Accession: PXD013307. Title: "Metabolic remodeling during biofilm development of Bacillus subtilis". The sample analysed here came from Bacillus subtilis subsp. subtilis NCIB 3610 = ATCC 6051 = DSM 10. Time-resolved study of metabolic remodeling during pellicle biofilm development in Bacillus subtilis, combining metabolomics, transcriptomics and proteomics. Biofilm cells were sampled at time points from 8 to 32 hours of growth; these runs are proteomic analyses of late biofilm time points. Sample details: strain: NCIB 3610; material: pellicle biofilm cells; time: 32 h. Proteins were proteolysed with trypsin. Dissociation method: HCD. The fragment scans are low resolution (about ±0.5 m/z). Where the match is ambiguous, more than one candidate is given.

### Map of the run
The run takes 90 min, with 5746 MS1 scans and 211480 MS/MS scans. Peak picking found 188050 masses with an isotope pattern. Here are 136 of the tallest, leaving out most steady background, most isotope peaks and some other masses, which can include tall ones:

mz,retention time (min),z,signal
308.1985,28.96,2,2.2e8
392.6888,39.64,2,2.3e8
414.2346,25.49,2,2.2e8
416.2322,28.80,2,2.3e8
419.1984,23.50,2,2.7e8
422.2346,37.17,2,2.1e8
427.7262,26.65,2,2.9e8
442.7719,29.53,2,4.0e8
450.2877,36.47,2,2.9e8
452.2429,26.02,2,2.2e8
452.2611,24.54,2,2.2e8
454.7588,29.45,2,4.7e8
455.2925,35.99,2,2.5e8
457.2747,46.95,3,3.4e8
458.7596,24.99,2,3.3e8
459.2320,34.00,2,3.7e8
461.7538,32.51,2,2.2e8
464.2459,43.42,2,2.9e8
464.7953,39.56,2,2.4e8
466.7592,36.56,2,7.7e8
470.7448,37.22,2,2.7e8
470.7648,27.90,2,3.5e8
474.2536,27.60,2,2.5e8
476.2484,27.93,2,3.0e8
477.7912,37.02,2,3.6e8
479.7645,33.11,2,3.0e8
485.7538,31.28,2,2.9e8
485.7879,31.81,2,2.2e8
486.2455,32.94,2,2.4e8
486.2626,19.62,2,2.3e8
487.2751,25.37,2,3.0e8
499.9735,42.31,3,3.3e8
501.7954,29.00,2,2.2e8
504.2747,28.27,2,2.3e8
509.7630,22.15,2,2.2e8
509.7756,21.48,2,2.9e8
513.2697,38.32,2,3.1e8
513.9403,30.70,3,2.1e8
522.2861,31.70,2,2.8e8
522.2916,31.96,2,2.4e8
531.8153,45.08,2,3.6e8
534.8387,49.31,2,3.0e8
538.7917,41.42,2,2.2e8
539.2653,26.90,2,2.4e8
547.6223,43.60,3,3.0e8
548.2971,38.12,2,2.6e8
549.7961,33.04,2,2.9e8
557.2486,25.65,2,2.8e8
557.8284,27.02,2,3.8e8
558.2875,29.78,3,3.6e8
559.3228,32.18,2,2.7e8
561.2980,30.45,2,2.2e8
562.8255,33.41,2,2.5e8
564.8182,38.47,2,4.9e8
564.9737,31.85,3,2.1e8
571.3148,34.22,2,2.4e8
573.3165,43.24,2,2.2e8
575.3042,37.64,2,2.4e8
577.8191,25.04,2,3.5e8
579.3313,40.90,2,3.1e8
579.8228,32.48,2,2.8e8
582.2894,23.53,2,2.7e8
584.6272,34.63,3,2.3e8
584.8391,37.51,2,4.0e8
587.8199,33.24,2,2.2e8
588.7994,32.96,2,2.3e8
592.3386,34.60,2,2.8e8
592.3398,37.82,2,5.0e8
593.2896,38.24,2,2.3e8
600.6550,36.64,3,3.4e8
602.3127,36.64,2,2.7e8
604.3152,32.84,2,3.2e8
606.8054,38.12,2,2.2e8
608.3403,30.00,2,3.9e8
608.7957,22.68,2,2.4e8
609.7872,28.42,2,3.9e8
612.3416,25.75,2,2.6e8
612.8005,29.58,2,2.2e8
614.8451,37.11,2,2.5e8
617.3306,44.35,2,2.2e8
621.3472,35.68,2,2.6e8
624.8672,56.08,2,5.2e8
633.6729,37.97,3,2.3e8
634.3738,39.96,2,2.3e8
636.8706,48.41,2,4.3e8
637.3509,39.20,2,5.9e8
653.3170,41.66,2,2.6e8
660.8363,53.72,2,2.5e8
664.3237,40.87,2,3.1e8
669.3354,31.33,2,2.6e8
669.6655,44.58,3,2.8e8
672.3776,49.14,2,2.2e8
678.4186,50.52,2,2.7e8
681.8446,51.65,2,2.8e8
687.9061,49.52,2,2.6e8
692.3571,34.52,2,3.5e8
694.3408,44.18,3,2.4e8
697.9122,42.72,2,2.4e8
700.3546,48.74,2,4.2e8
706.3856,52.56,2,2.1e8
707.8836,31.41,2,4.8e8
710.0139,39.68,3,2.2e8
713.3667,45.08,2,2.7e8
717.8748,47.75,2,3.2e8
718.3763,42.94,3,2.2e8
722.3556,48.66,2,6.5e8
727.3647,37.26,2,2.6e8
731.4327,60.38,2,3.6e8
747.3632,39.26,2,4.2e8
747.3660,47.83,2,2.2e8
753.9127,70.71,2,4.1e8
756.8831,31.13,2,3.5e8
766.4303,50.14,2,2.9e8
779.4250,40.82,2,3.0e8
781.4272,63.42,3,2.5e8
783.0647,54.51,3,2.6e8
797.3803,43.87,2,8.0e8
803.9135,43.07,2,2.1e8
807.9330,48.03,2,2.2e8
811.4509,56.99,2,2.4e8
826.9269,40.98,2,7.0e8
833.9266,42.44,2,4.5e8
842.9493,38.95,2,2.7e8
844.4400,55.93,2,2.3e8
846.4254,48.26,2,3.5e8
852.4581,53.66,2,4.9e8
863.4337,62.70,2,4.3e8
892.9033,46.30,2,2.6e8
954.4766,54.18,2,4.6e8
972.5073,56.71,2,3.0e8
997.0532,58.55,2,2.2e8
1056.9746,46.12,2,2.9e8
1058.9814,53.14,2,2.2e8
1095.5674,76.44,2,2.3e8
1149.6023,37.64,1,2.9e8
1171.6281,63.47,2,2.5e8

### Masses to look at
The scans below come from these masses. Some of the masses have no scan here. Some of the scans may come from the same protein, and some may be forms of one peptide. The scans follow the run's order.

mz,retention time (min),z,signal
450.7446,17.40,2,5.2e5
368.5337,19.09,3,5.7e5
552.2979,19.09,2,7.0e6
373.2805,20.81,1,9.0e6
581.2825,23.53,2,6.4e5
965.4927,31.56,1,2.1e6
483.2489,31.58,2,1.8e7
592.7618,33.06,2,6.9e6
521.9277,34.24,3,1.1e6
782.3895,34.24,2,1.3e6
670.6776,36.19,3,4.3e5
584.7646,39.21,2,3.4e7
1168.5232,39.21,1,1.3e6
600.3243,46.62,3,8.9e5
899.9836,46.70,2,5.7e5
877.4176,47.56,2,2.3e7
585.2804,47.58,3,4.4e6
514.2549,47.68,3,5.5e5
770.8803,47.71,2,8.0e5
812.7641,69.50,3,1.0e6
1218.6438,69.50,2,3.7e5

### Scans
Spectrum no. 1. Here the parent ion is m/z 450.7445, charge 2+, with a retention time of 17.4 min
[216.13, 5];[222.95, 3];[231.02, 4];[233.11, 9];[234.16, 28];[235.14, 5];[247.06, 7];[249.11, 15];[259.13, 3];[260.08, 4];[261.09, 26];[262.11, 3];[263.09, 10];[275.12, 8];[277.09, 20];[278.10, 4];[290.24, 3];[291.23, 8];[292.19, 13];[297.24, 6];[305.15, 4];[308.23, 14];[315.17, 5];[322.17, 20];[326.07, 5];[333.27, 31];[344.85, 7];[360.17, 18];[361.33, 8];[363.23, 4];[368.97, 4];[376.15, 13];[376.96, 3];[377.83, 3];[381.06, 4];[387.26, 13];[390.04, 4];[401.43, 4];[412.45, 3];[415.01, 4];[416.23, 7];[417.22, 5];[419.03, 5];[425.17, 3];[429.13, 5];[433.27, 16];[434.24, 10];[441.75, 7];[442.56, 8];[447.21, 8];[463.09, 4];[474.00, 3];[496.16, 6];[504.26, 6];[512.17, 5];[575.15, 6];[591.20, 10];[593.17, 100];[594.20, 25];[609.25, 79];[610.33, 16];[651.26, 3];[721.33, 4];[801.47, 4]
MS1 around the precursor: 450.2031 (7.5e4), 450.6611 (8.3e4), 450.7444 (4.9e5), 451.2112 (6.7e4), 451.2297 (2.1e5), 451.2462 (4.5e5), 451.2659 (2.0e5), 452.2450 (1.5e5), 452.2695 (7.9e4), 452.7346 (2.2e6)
Fragment assignments: no assignments
Sequence: none found

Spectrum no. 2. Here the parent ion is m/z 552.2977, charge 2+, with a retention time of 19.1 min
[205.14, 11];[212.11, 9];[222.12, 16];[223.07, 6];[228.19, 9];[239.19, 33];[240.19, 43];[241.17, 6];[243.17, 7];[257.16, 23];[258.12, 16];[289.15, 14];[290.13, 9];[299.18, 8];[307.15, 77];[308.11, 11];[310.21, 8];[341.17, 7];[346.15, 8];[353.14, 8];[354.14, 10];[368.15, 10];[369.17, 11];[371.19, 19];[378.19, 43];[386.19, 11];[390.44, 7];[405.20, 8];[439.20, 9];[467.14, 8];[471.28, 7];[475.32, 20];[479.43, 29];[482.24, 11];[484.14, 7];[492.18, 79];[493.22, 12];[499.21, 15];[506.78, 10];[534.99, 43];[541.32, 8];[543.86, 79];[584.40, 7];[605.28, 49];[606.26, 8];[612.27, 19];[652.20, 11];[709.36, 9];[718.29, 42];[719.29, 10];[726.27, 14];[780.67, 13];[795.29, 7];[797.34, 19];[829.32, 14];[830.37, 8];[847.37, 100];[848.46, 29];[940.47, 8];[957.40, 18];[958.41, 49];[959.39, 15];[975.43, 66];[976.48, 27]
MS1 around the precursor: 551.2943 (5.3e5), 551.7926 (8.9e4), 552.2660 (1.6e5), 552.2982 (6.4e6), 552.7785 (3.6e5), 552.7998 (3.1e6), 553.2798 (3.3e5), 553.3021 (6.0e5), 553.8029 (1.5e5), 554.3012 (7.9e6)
Fragment assignments: 307.15 y2; 378.19 y3; 492.18 y4; 605.28 y5; 718.29 y6; 847.37 y7; 975.43 y8; 257.16 b2; 386.19 b3; 499.21 b4; 612.27 b5; 726.27 b6; 797.34 b7; 957.40 b8; 289.15 y2-H2O; 829.32 y7-H2O; 958.41 y8-NH3; 368.15 b3-H2O; 369.17 b3-NH3; 482.24 b4-NH3; 709.36 b6-NH3; 940.47 b8-NH3; 471.28 a4; 584.40 a5; 479.43 b8^2+ or y8-H2O^2+; 493.22 y4 13C; 606.26 y5 13C; 719.29 y6 13C; 848.46 y7 13C; 959.39 y8-NH3 13C; 976.48 y8 13C
Sequence: KQELINAC[Carbamidomethyl]K (prob. 0.99)

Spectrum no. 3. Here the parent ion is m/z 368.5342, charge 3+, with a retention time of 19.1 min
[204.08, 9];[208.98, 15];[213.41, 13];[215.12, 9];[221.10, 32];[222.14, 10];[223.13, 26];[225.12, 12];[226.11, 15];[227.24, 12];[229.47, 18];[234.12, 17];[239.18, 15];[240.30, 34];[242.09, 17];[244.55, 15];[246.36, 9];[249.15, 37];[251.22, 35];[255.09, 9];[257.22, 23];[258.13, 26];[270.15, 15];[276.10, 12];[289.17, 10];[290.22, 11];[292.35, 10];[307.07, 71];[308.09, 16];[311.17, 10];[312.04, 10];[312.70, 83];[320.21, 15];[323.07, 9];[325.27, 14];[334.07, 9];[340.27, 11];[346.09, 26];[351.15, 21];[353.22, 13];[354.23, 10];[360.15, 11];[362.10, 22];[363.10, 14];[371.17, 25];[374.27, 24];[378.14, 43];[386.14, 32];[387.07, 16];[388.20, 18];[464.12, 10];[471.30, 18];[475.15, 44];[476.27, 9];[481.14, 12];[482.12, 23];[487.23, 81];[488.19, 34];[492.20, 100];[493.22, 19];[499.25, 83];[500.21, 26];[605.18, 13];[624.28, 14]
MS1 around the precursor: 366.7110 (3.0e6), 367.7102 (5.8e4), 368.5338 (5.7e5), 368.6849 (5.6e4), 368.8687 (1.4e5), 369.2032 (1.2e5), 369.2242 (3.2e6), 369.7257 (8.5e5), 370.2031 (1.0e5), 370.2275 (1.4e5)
Same neutral mass as scan 2, at another charge and at about the same time. The peaks in common include scan 2's b2, b3, b4, y2, y3, y4 and y5.
Fragment assignments: 307.07 y2; 378.14 y3; 492.20 y4; 605.18 y5; 257.22 b2; 386.14 b3; 499.25 b4; 360.15 y3-H2O or y6^2+; 493.22 y4 13C; 500.21 b4 13C
Sequence: KQELINAC[Carbamidomethyl]K (prob. 0.99)

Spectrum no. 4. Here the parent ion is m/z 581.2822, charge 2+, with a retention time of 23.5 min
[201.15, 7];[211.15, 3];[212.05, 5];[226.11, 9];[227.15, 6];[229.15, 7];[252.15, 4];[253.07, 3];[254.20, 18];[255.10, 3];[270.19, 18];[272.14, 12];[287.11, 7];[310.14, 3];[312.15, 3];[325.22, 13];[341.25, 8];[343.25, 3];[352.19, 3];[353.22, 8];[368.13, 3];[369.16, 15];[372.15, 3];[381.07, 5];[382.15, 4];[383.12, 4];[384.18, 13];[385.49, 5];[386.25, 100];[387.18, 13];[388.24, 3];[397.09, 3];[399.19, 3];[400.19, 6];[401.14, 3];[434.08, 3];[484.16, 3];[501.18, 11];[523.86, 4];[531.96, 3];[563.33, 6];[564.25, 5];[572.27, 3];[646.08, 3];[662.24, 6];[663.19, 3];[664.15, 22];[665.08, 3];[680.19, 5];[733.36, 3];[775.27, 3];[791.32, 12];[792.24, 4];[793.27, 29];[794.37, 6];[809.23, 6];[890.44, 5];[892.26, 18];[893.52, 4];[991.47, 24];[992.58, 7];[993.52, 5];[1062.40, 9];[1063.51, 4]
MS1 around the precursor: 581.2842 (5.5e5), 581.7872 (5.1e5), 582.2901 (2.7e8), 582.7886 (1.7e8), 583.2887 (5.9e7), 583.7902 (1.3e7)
Fragment assignments: 272.14 y2; 386.25 y3; 662.24 y5; 791.32 y6; 892.26 y7; 991.47 y8; 270.19 b3; 890.44 b8; 254.20 y2-H2O; 369.16 y3-NH3; 252.15 b3-H2O; 353.22 b4-H2O; 343.25 a4; 572.27 precursor-H2O^2+; 387.18 y3 13C; 663.19 y5 13C; 792.24 y6 13C; 992.58 y8 13C
Sequence: LGVTEM[Oxidation]ENPR (prob. 0.99)

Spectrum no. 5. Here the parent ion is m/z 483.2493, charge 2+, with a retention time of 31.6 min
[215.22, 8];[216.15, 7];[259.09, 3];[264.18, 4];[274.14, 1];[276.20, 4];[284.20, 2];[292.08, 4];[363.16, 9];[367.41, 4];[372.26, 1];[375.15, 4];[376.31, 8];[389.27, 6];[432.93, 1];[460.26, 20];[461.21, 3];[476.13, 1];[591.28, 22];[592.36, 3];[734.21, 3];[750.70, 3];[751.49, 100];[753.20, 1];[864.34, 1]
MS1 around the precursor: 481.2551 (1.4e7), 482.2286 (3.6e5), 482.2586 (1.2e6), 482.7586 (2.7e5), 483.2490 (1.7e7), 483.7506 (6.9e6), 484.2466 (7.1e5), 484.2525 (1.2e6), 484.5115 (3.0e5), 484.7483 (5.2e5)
Fragment assignments: 276.20 y2; 389.27 y3; 460.26 y4; 591.28 y5; 751.49 y6; 376.31 y6^2+; 215.22 b2; 375.15 b3; 259.09 y2-NH3; 372.26 y3-NH3; 461.21 y4 13C; 592.36 y5 13C
Sequence: TIC[Carbamidomethyl]MAITR (prob. 0.99)

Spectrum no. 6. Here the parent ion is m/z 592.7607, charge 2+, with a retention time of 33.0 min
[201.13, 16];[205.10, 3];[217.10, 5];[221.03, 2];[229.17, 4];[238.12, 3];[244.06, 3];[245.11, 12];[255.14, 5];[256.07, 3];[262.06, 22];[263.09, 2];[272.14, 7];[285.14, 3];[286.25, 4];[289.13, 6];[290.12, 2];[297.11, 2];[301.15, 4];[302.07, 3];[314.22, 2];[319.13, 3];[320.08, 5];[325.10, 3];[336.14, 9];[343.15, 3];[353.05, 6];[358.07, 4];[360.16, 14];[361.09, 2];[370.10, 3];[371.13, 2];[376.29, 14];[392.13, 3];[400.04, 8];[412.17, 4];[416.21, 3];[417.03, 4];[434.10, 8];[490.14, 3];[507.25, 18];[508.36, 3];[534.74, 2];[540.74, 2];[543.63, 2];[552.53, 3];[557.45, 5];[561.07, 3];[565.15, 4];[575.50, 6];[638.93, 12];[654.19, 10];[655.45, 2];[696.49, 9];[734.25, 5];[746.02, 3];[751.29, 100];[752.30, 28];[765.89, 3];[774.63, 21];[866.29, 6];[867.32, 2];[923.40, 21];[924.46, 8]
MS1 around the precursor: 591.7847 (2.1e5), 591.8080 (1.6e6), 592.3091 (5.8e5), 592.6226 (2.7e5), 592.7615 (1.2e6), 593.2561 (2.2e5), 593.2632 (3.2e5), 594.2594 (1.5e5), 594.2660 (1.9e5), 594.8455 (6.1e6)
Fragment assignments: 289.13 y2; 360.16 y3; 507.25 y4; 654.19 y5; 751.29 y6; 376.29 y6^2+; 866.29 y7; 923.40 y8; 262.06 b2; 319.13 b3; 434.10 b4; 272.14 y2-NH3; 343.15 y3-NH3; 244.06 b2-H2O; 245.11 b2-NH3; 301.15 b3-H2O; 417.03 b4-NH3; 361.09 y3 13C; 508.36 y4 13C; 752.30 y6 13C; 867.32 y7 13C; 924.46 y8 13C
Sequence: NM[Oxidation]GDPFFANR (prob. 0.99)

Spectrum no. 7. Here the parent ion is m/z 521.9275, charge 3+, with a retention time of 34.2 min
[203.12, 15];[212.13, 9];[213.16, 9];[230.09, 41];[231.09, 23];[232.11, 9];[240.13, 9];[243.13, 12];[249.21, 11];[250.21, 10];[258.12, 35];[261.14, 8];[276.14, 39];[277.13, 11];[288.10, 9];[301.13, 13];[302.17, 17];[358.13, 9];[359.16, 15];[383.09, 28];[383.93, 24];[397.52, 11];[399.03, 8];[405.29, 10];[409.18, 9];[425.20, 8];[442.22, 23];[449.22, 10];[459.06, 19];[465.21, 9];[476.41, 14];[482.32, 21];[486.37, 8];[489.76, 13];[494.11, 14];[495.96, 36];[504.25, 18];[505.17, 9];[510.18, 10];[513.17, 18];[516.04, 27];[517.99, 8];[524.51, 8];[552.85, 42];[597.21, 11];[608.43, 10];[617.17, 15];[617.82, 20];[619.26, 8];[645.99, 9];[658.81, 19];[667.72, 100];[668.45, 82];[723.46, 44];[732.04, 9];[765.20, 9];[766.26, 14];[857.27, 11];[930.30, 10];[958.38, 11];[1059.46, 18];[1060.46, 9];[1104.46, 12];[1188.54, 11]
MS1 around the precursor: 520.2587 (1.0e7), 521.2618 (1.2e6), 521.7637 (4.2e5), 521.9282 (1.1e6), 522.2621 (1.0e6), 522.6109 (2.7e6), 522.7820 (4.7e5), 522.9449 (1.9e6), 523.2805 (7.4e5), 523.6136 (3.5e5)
Fragment assignments: 276.14 y2; 405.29 y3; 203.12 y3^2+; 524.51 y8^2+; 1104.46 y9; 552.85 y9^2+; 617.17 y10^2+; 667.72 y11^2+; 732.04 y12^2+; 230.09 b2; 258.12 y2-H2O; 212.13 b2-H2O; 442.22 b4-H2O; 459.06 y7^2+ or b8^2+
Sequence: TQTEGMLRELEEK (prob. 0.99)

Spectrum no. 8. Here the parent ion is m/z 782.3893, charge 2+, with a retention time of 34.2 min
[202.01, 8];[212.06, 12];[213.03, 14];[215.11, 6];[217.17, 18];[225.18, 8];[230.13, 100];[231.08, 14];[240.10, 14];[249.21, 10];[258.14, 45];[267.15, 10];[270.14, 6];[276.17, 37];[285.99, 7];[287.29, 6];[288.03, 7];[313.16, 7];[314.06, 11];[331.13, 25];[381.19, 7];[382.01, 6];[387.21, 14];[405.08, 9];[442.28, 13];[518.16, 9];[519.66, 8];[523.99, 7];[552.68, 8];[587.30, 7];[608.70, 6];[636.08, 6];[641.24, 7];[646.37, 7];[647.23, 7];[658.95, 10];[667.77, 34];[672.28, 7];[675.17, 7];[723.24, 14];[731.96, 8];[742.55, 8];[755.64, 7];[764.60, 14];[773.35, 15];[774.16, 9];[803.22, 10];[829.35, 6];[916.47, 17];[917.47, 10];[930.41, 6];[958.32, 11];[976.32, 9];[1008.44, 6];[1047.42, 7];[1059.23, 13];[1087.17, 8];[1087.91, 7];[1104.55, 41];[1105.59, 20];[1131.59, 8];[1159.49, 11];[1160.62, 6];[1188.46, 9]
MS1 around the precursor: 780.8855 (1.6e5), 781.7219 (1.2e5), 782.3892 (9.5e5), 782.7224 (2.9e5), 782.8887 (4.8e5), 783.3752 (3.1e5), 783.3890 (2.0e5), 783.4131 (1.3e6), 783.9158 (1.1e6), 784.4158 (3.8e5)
The same neutral mass as scan 7, in a different charge state and at about the same time. Shared peaks include scan 7's b2, y2, y3, y9, y9^2+, y11^2+ and y12^2+.
Fragment assignments: 276.17 y2; 405.08 y3; 518.16 y4; 916.47 y7; 1047.42 y8; 1104.55 y9; 552.68 y9^2+; 667.77 y11^2+; 731.96 y12^2+; 230.13 b2; 331.13 b3; 917.47 b8; 1159.49 b10; 258.14 y2-H2O; 387.21 y3-H2O; 658.95 y11-H2O^2+; 212.06 b2-H2O; 213.03 b2-NH3; 313.16 b3-H2O; 314.06 b3-NH3; 442.28 b4-H2O; 202.01 a2; 1131.59 a10; 773.35 precursor-H2O^2+; 1105.59 y9 13C; 1160.62 b10 13C
Sequence: TQTEGMLRELEEK (prob. 0.99)

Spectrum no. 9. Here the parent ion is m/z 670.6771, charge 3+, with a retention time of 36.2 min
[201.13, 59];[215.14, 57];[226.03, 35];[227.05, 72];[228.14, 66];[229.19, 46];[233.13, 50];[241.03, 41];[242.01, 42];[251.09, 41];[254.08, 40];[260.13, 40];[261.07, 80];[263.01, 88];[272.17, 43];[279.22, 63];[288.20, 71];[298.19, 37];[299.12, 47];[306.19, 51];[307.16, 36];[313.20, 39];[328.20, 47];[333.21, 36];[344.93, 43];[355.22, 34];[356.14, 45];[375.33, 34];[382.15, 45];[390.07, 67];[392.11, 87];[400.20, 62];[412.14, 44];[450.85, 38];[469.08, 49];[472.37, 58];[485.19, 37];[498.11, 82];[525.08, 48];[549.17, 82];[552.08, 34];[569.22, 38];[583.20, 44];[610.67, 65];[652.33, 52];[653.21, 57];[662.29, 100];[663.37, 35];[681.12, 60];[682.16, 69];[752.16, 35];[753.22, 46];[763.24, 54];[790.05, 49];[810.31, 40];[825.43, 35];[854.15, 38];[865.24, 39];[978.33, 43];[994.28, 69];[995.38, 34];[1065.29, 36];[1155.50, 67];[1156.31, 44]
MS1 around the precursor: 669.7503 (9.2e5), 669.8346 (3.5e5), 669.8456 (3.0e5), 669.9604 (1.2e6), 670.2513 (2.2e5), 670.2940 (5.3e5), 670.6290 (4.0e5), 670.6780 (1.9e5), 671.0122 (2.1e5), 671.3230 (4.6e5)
Fragment assignments: 549.17 y5; 662.29 y6; 763.24 y7; 994.28 y9; 498.11 y9^2+; 1065.29 y10; 485.19 b4; 663.37 y6 13C; 995.38 y9 13C
Sequence: KKDIPVTYAC[Carbamidomethyl]ATLGEMGR (prob. 0.90)

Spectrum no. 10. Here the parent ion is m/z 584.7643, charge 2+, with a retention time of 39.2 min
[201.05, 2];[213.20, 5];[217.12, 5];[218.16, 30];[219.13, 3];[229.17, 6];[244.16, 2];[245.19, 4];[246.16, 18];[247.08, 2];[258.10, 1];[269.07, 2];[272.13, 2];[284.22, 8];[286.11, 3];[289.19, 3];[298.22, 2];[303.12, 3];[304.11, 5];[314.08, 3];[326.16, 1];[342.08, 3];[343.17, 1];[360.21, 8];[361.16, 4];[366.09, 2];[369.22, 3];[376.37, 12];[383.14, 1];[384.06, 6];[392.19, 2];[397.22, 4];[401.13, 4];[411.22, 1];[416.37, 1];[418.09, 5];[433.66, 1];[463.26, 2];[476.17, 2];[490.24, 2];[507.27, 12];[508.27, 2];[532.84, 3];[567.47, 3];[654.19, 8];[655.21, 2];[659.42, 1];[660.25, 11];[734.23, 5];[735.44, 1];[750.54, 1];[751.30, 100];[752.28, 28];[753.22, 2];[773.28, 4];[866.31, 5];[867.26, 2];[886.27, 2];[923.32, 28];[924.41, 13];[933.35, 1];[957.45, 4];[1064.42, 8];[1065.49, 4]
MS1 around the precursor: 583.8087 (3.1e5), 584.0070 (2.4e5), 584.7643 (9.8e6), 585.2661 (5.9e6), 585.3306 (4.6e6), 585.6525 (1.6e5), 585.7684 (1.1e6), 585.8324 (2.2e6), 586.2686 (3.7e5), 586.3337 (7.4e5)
Relative to scan 6, this peptide measures about 15.99 Da lighter. The peaks in common include that scan's y2, y3, y4, y5, y6, y6^2+, y7 and y8. Moved by the same mass: scan 6's b2 to 246.16, b3 to 303.12, b4 to 418.09.
Fragment assignments: 289.19 y2; 360.21 y3; 507.27 y4; 654.19 y5; 751.30 y6; 376.37 y6^2+; 866.31 y7; 923.32 y8; 246.16 b2; 303.12 b3; 418.09 b4; 342.08 y3-H2O; 734.23 y6-NH3; 229.17 b2-NH3; 286.11 b3-NH3; 401.13 b4-NH3; 218.16 a2; 508.27 y4 13C; 655.21 y5 13C; 752.28 y6 13C; 867.26 y7 13C; 924.41 y8 13C
Sequence: NMGDPFFANR (prob. 0.99)

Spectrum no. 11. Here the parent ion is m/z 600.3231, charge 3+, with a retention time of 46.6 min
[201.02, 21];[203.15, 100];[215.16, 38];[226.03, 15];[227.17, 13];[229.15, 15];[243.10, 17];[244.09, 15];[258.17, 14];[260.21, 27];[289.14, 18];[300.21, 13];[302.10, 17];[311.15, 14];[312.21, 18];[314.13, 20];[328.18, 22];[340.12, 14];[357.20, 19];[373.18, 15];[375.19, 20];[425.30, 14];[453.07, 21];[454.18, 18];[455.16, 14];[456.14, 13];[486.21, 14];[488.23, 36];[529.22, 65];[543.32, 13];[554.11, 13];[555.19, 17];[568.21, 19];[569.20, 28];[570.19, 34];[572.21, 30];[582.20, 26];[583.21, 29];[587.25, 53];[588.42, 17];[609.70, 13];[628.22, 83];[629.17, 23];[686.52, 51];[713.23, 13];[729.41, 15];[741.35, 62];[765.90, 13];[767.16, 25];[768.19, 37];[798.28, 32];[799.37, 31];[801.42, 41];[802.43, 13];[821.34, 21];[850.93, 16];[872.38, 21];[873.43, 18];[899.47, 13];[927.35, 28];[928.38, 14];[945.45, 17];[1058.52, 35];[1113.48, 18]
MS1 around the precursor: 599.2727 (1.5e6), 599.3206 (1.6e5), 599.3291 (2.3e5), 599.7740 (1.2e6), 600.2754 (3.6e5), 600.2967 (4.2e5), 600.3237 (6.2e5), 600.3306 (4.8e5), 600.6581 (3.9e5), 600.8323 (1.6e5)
Fragment assignments: 260.21 y2; 375.19 y3; 488.23 y4; 587.25 y5; 686.52 y6; 801.42 y7; 872.38 y8; 1058.52 y10; 529.22 b4; 628.22 b5; 741.35 b6; 798.28 b7; 927.35 b8; 1113.48 b10; 357.20 y3-H2O; 243.10 a2 or y2-NH3; 588.42 y5 13C; 629.17 b5 13C; 802.43 y7 13C; 928.38 b8 13C
Sequence: NREEVLGEADVVLDIK (prob. 0.99)

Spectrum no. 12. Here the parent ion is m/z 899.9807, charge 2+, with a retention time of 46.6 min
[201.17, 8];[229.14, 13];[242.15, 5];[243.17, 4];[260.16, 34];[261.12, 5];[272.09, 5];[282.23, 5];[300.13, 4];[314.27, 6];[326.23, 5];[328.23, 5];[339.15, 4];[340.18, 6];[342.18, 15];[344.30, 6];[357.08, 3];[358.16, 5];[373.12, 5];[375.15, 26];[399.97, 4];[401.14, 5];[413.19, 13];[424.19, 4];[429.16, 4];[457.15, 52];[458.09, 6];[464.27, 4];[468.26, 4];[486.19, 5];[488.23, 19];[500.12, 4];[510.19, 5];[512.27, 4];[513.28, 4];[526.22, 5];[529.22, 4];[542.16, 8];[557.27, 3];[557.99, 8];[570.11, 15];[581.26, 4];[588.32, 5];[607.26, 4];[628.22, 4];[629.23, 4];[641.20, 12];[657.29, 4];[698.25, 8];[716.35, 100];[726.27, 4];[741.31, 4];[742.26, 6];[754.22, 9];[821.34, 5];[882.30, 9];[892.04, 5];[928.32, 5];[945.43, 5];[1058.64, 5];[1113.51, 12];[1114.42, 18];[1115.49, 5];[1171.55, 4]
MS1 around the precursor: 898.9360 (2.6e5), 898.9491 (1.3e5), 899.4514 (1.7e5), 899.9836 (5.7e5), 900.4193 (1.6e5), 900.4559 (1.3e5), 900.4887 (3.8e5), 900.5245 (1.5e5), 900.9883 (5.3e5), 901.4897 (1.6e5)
The same neutral mass as scan 11, in a different charge state and at about the same time. The peaks in common include scan 11's b4, b5, b6, b10, y2, y3, y4 and y10.
Fragment assignments: 260.16 y2; 375.15 y3; 488.23 y4; 1058.64 y10; 1171.55 y11; 529.22 b4; 628.22 b5; 741.31 b6; 1113.51 b10; 242.15 y2-H2O; 358.16 y3-NH3; 512.27 b4-NH3
Sequence: NREEVLGEADVVLDIK (prob. 0.99)

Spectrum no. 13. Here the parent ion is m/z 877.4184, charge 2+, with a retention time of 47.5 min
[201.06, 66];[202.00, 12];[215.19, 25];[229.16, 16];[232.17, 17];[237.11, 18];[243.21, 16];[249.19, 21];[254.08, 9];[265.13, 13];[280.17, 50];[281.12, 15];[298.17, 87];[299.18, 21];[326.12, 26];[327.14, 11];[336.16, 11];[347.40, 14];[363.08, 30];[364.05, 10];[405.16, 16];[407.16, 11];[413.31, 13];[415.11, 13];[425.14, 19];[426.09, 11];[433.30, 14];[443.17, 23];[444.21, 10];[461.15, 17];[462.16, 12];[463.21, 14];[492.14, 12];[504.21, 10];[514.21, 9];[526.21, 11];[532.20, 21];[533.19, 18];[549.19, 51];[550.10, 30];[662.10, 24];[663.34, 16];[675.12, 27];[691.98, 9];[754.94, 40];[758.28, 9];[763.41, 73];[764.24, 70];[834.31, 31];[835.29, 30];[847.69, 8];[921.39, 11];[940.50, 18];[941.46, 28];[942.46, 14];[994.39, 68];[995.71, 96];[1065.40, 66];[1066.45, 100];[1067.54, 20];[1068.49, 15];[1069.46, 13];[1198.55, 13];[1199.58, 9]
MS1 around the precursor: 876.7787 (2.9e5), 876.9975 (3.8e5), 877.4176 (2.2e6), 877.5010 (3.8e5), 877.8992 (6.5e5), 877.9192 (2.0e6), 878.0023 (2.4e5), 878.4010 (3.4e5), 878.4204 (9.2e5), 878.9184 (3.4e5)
Against scan 9, the neutral mass is about 256.19 Da lighter. The peaks in common include that scan's y5, y9 and y10. Moved by the same mass: that scan's b4 to 229.16 (b2 here).
Fragment assignments: 232.17 y2; 363.08 y3; 492.14 y4; 549.19 y5; 834.31 y8; 994.39 y9; 1065.40 y10; 229.16 b2; 326.12 b3; 425.14 b4; 526.21 b5; 532.20 y5-NH3; 407.16 b4-H2O; 201.06 a2; 298.17 a3; 763.41 y7 or y14^2+; 364.05 y3 13C
Sequence: DIPVTYAC[Carbamidomethyl]ATLGEMGR (prob. 0.99)

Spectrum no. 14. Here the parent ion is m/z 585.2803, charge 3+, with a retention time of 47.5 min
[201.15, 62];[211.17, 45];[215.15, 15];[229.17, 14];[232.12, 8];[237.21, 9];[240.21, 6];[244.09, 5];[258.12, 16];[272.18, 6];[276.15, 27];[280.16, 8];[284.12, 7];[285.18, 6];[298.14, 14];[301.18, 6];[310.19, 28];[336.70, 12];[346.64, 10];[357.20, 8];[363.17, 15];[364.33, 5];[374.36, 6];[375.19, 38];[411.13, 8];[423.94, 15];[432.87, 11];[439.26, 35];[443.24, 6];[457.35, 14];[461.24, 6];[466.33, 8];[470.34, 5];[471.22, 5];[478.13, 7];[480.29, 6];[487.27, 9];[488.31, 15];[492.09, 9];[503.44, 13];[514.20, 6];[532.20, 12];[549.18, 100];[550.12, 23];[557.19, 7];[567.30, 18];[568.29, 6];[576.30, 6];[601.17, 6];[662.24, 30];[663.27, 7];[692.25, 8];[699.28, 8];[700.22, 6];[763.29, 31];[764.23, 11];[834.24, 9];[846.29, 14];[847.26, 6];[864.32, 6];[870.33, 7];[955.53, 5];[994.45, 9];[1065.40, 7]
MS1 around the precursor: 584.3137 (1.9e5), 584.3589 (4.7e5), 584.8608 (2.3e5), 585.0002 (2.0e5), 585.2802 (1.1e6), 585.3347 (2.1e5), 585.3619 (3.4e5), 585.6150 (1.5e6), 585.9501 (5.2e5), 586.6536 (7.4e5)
The same neutral mass as scan 13, in a different charge state and at about the same time. Shared peaks include scan 13's b2, y2, y3, y4, y5, y8, y9 and y10.
Fragment assignments: 232.12 y2; 363.17 y3; 492.09 y4; 549.18 y5; 662.24 y6; 763.29 y7; 834.24 y8; 994.45 y9; 1065.40 y10; 229.17 b2; 215.15 y2-NH3; 532.20 y5-NH3; 487.27 b9-H2O^2+; 201.15 a2; 298.14 a3; 550.12 y5 13C; 663.27 y6 13C; 764.23 y7 13C
Sequence: DIPVTYAC[Carbamidomethyl]ATLGEMGR (prob. 0.99)

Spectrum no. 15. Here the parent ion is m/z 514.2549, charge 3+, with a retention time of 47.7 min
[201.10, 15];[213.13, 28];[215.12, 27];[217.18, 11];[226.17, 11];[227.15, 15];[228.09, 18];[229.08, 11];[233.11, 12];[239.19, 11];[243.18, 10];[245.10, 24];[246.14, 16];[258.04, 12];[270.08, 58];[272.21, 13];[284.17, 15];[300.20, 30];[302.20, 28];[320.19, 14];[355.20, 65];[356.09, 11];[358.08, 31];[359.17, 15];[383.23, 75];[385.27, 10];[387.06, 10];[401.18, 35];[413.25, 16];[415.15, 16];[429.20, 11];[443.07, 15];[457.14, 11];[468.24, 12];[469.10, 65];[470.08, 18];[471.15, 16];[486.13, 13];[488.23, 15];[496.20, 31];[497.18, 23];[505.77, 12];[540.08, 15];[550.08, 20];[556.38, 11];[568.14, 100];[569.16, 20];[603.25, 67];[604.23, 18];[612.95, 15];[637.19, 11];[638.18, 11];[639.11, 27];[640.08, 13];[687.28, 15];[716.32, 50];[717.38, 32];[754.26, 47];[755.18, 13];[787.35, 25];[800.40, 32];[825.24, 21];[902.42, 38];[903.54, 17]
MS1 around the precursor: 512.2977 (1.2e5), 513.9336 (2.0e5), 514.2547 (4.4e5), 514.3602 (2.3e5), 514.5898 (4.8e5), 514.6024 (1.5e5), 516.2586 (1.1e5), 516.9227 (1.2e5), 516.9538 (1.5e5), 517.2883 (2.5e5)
Fragment assignments: 246.14 y2; 359.17 y3; 488.23 y4; 603.25 y5; 302.20 y5^2+; 716.32 y6; 787.35 y7; 902.42 y8; 469.10 b4; 568.14 b5; 320.19 b6^2+; 754.26 b7; 825.24 b8; 413.25 b8^2+; 228.09 y2-H2O; 470.08 b4 13C; 569.16 b5 13C; 604.23 y5 13C; 755.18 b7 13C; 903.54 y8 13C
Sequence: HTDDVADALDELVK (prob. 0.99)

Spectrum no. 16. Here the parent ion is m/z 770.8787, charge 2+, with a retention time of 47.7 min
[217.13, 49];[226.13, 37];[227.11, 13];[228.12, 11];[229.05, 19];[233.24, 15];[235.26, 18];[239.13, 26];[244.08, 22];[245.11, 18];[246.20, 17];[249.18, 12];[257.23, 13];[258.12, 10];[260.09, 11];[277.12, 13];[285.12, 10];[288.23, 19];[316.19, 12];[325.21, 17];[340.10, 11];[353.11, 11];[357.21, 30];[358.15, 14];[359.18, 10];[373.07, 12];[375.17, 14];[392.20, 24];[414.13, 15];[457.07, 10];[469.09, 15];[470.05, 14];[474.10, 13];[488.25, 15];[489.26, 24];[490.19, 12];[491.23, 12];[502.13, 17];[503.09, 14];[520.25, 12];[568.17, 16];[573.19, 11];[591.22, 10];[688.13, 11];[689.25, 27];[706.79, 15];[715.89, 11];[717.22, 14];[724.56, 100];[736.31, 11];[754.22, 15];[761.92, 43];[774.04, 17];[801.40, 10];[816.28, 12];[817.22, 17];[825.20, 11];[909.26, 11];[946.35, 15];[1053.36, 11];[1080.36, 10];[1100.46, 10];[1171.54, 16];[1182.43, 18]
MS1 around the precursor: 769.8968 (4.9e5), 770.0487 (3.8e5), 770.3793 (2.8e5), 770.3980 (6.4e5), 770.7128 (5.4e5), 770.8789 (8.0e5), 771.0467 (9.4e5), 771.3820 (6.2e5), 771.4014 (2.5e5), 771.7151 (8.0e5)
Same neutral mass as scan 15, at another charge and at about the same time. The peaks in common include that scan's b4, b5, b7, b8, y3 and y4.
Fragment assignments: 359.18 y3; 488.25 y4; 239.13 b2; 469.09 b4; 568.17 b5; 754.22 b7; 825.20 b8; 1053.36 b10; 1182.43 b11; 229.05 y2-NH3; 736.31 b7-H2O; 761.92 precursor-H2O^2+
Sequence: HTDDVADALDELVK (prob. 0.99)

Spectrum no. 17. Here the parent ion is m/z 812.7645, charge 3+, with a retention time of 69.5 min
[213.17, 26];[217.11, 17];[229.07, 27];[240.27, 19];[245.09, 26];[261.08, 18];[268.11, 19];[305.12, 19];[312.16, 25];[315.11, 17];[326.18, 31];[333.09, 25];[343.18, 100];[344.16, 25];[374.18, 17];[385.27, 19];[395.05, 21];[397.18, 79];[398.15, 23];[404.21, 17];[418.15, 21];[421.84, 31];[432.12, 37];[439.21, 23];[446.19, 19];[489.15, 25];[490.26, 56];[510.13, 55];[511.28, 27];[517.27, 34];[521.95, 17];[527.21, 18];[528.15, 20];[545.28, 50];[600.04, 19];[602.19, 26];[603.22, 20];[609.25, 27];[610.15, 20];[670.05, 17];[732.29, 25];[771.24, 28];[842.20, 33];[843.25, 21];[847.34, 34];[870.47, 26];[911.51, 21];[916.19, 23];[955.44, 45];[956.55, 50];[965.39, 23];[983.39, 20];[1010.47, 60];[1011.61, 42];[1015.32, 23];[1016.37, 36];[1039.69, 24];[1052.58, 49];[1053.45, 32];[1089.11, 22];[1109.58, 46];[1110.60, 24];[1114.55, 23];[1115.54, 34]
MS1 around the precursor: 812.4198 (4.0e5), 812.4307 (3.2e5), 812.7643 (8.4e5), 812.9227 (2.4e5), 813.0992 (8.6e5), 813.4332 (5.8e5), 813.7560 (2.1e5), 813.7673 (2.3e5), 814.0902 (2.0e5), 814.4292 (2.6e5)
Fragment assignments: 374.18 y4; 489.15 y5; 245.09 y5^2+; 602.19 y6; 965.39 y9; 1052.58 y10; 527.21 b5; 771.24 b7; 842.20 b8; 421.84 b8^2+; 955.44 b9; 229.07 y2-NH3; 843.25 b8 13C; 1053.45 y10 13C
Sequence: RGDVVEDAIIDTVSSYLIDAGVK with an M+1 precursor (prob. 0.90)

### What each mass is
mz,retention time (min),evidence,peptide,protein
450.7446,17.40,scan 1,unassigned,-
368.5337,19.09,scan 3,KQELINAC[Carbamidomethyl]K,bshB2
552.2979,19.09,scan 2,KQELINAC[Carbamidomethyl]K,bshB2
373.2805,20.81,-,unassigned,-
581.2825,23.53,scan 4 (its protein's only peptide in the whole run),LGVTEM[Oxidation]ENPR,Uncharacterized protein (A0A1J0AKW7) (rests on one peptide)
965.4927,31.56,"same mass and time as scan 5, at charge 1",TIC[Carbamidomethyl]MAITR,bshB2
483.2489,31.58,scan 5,TIC[Carbamidomethyl]MAITR,bshB2
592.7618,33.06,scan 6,NM[Oxidation]GDPFFANR,bshB2
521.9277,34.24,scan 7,TQTEGMLRELEEK,bshB2
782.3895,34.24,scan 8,TQTEGMLRELEEK,bshB2
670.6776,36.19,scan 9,KKDIPVTYAC[Carbamidomethyl]ATLGEMGR,bshB2
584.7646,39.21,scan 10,NMGDPFFANR,bshB2
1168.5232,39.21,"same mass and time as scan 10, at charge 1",NMGDPFFANR,bshB2
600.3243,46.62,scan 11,NREEVLGEADVVLDIK,bshB2
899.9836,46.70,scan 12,NREEVLGEADVVLDIK,bshB2
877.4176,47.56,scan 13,DIPVTYAC[Carbamidomethyl]ATLGEMGR,bshB2
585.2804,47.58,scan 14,DIPVTYAC[Carbamidomethyl]ATLGEMGR,bshB2
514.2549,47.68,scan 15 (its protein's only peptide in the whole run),HTDDVADALDELVK,yqxI (rests on one peptide)
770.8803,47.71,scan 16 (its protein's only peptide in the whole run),HTDDVADALDELVK,yqxI (rests on one peptide)
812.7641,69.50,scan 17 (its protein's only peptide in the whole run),RGDVVEDAIIDTVSSYLIDAGVK with an M+1 precursor,yqxI (rests on one peptide)
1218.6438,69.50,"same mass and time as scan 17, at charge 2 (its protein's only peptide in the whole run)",RGDVVEDAIIDTVSSYLIDAGVK with an M+1 precursor,yqxI (rests on one peptide)

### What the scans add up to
- Scans 2, 3, 5, 6, 7, 8, 9, 10, 11, 12, 13 and 14: 7 peptides of Probable N-acetyl-alpha-D-glucosaminyl L-malate deacetylase 2 (bshB2, O31857). These scans cover residues 28-55, 63-71, 147-170 and 185-197 of its 221 residues.
- Scans 15, 16 and 17: 2 peptides of Uncharacterized protein YqxI (yqxI, P24812). These scans cover residues 107-143 of its 159 residues.